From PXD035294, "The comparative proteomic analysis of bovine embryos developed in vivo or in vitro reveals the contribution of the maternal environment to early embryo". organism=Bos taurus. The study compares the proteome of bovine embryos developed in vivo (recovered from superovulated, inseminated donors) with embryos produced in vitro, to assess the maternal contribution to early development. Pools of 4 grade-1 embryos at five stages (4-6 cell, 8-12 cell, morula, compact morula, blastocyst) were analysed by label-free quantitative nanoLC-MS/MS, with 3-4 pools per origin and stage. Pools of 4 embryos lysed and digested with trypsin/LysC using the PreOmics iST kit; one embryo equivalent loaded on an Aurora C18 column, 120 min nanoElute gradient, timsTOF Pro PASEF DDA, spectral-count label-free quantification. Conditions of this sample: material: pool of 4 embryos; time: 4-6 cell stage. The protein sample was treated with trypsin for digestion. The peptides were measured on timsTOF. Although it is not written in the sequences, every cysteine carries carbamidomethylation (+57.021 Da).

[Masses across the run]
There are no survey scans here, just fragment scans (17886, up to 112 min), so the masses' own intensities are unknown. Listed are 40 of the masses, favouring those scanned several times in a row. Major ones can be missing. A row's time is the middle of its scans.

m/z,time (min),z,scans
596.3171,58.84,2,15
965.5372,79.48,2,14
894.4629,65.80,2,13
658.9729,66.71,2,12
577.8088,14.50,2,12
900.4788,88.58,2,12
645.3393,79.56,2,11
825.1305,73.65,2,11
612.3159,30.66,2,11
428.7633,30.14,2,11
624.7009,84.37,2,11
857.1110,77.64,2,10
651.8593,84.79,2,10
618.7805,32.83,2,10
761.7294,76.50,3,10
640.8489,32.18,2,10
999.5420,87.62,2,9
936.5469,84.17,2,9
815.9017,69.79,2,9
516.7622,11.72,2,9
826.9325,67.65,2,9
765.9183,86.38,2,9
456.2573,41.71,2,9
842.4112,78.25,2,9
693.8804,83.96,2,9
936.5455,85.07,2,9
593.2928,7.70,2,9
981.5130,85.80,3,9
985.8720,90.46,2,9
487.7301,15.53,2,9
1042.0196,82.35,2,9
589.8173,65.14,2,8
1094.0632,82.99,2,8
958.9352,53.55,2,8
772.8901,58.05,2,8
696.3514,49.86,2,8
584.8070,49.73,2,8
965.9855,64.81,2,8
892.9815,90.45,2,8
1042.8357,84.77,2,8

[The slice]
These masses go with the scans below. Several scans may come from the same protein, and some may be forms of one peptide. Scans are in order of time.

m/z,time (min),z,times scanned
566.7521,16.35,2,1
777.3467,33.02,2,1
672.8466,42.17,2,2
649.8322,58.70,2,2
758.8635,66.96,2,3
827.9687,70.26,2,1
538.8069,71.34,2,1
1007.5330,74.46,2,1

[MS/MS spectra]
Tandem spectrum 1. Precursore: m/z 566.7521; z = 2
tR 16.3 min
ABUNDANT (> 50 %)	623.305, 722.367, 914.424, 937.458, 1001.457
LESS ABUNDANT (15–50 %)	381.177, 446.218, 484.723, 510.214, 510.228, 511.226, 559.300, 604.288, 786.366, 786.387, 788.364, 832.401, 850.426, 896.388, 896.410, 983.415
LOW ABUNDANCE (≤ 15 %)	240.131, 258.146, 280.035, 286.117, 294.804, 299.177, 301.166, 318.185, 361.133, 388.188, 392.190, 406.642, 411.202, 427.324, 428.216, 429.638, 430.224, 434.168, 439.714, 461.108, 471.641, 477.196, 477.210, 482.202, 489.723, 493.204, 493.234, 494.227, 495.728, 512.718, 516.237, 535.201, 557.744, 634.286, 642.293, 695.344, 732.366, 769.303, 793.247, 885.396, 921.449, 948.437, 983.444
What each peak is: 381.177 y3; 623.305 y5; 786.366 y6; 914.424 y7; 1001.457 y8; 722.367 y6-CH4SO; 850.426 y7-CH4SO; 896.410 y7-H2O; 937.458 y8-CH4SO; 983.444 y8-H2O; 557.744 p-H2O++; 477.196 int. LESM(ox)
Ranking:
1) MSQYLESM(ox)K	0.99
Protein: NADH-cytochrome b5 reductase 3 (CYB5R3, P07514)

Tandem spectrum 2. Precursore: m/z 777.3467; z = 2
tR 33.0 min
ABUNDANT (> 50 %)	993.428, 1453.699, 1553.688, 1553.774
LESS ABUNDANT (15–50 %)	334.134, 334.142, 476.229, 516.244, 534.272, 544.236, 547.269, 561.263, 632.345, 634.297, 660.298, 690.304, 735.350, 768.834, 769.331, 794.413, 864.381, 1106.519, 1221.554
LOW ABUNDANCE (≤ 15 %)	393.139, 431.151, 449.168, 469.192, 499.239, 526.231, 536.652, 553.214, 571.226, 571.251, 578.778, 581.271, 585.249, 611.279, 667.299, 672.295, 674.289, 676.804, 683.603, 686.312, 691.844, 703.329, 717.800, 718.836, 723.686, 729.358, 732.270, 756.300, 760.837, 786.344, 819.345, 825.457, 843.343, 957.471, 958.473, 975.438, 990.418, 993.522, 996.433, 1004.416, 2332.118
What each peak is: 476.229 y4; 547.269 y5; 634.297 y6; 735.350 y7; 864.381 y8; 993.428 y9; 1106.519 y10; 334.142 b3; 561.263 b5; 690.304 b6; 819.345 b7; 975.438 y9-H2O; 431.151 b4-NH3; 544.236 b5-NH3; 672.295 b6-H2O; 990.418 b9-NH3; 768.834 p-NH3++; 1553.688 p; 769.331 p-NH3++ isotope
Ranking:
1) FGENIEETSAAEEK	0.99
Protein: Cytoskeleton associated protein 2 (CKAP2, A0A3Q1M1T4)

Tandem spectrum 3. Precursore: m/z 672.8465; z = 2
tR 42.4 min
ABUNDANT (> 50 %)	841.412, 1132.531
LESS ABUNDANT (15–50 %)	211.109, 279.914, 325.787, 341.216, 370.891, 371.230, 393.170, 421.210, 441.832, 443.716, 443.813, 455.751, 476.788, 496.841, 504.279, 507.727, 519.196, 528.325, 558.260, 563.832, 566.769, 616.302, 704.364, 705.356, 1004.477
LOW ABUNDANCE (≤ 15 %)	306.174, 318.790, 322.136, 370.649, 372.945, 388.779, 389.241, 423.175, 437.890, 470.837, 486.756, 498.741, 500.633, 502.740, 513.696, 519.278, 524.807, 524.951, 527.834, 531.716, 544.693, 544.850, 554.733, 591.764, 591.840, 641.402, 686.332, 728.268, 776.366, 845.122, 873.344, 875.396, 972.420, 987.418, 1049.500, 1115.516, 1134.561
What each peak is: 389.241 y3; 704.364 y5; 841.412 y6; 421.210 y6++; 1004.477 y7; 502.740 y7++; 1132.531 y8; 566.769 y8++; 616.302 y9++; 341.216 b3; 504.279 b4; 371.230 y3-H2O; 1115.516 y8-NH3; 558.260 y8-NH3++
Ranking:
1) IVQYHWEELK	0.99
Protein: KIAA0319 like (KIAA0319L, A0AAA9SJ57)

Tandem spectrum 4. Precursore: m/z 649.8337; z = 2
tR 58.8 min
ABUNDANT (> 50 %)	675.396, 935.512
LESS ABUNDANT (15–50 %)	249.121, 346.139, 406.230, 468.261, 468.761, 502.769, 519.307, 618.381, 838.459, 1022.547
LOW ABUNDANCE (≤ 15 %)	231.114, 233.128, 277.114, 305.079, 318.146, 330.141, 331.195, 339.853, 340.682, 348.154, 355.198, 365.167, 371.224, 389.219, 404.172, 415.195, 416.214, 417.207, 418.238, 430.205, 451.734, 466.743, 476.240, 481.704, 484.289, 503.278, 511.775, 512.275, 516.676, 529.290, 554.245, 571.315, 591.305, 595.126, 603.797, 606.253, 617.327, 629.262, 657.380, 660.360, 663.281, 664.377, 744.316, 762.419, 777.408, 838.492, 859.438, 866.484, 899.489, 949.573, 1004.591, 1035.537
What each peak is: 406.230 y4; 519.307 y5; 618.381 y6; 675.396 y7; 838.459 y8; 935.512 y9; 468.261 y9++; 1022.547 y10; 511.775 y10++; 277.114 b2; 657.380 y7-H2O; 502.769 y10-H2O++; 346.139 b3-H2O; 606.253 b5-H2O; 663.281 b6-H2O; 249.121 a2; 330.141 int. SPY-H2O; 348.154 int. SPY; 371.224 int. GVIT; 417.207 int. PYGV; 468.761 y9++ isotope
Ranking:
1) EFSPYGVITSAK	0.99
Protein: Polyadenylate-binding protein (PABPC1L, E1BNB4)

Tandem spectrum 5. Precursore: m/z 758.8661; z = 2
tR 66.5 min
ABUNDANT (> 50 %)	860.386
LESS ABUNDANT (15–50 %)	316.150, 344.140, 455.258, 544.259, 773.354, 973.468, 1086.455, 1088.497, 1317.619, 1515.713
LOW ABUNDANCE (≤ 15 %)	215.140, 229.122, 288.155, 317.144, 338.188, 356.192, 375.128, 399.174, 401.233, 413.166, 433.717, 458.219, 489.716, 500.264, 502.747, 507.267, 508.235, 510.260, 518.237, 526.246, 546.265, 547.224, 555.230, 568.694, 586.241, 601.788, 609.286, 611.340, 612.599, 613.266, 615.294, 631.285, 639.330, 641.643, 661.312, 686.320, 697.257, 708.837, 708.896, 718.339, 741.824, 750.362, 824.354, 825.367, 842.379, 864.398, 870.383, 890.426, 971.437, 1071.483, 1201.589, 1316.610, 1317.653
What each peak is: 356.192 y3; 455.258 y4; 615.294 y5; 686.320 y6; 773.354 y7; 860.386 y8; 973.468 y9; 1088.497 y10; 1201.589 y11; 1316.610 y12; 316.150 b3; 544.259 b5; 338.188 y3-H2O; 842.379 y8-H2O; 526.246 b5-H2O; 639.330 b6-H2O; 288.155 a3; 750.362 p-NH3++; 344.140 int. DLD
Ranking:
1) TVDLDLSSACVHSI	0.99
Protein: Solute carrier family 7 (Cationic amino acid transporter, y+ system), member 3 (SLC7A3, A0JNF2)

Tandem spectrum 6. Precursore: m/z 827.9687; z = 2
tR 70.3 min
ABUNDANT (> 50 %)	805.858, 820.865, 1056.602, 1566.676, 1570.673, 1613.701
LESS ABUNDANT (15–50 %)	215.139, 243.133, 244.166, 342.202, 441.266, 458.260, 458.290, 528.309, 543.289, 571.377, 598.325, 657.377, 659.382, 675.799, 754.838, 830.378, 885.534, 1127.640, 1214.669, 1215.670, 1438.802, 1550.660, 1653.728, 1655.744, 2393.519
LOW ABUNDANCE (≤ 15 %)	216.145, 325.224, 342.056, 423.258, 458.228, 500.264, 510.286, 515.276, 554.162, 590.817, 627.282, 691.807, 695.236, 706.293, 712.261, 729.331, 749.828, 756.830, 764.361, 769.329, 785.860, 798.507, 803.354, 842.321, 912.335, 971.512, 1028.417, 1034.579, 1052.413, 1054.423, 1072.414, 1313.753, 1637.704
What each peak is: 244.166 y2; 458.290 y4; 571.377 y5; 798.507 y7; 885.534 y8; 1056.602 y10; 1127.640 y11; 1214.669 y12; 1313.753 y13; 657.377 y13++; 243.133 b2; 342.202 b3; 441.266 b4; 528.309 b5; 423.258 b4-H2O; 510.286 b5-H2O; 215.139 a2; 1215.670 y12 isotope
Ranking:
1) ELVVSAGNSVQITLPK	0.99
Protein: KIAA0319 like (KIAA0319L, A0AAA9SJ57)

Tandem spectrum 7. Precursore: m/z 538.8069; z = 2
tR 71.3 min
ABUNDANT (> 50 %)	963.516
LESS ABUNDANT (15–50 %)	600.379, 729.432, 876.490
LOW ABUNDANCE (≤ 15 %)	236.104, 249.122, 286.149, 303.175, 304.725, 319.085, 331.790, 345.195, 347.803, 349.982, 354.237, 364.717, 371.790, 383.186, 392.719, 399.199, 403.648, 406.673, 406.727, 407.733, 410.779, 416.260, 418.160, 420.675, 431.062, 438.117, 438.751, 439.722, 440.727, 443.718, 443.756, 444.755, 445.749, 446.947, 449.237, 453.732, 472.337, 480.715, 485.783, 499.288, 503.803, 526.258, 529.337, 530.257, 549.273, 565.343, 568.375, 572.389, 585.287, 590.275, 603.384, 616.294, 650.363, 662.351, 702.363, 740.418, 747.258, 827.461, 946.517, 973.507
What each peak is: 303.175 y2; 416.260 y3; 529.337 y4; 600.379 y5; 729.432 y6; 876.490 y7; 438.751 y7++; 963.516 y8; 286.149 y2-NH3; 530.257 b5-H2O
Ranking:
1) ISFEALLQR	0.99
Protein: Protein transport protein Sec31B (SEC31B, E1BLS3)

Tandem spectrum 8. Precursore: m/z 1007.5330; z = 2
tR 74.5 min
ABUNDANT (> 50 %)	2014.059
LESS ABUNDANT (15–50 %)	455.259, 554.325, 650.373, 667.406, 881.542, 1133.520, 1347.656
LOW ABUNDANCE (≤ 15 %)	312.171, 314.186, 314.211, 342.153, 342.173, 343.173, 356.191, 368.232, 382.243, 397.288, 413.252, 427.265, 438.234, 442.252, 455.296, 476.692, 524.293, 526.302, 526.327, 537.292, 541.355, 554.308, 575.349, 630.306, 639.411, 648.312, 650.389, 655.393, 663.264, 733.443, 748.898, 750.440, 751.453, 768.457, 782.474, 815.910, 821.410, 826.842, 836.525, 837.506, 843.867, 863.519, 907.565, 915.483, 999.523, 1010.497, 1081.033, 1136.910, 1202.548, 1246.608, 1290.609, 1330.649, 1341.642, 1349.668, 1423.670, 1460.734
What each peak is: 648.312 y6; 1133.520 y11; 1246.608 y12; 1347.656 y13; 1460.734 y14; 915.483 y18++; 356.191 b4; 455.259 b5; 554.325 b6; 667.406 b7; 768.457 b8; 881.542 b9; 630.306 y6-H2O; 1330.649 y13-NH3; 438.234 b5-NH3; 537.292 b6-NH3; 650.389 b7-NH3; 750.440 b8-H2O; 863.519 b9-H2O; 427.265 a5; 639.411 a7; 2014.059 p; 342.173 int. AGNV
Ranking:
1) IAGNVVITLPTDTAELDGSK	0.90
Protein: KIAA0319 like (KIAA0319L, A0AAA9SJ57)

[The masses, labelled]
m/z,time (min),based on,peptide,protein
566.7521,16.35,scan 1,MSQYLESM(ox)K,CYB5R3
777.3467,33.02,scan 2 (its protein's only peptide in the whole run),FGENIEETSAAEEK,CKAP2 (rests on one peptide)
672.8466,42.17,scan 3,IVQYHWEELK,KIAA0319 like (A0AAA9SJ57)
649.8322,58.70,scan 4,EFSPYGVITSAK,PABPC1L
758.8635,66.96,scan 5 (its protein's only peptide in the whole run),TVDLDLSSACVHSI,SLC7A3 (rests on one peptide)
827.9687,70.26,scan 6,ELVVSAGNSVQITLPK,KIAA0319 like (A0AAA9SJ57)
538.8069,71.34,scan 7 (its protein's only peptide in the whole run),ISFEALLQR,SEC31B (rests on one peptide)
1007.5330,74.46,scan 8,IAGNVVITLPTDTAELDGSK,KIAA0319 like (A0AAA9SJ57)

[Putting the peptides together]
- Scans 3, 6 and 8: 3 peptides of KIAA0319 like (KIAA0319L, A0AAA9SJ57). These scans cover residues 314-329, 445-454 and 703-722 of its 1055 residues.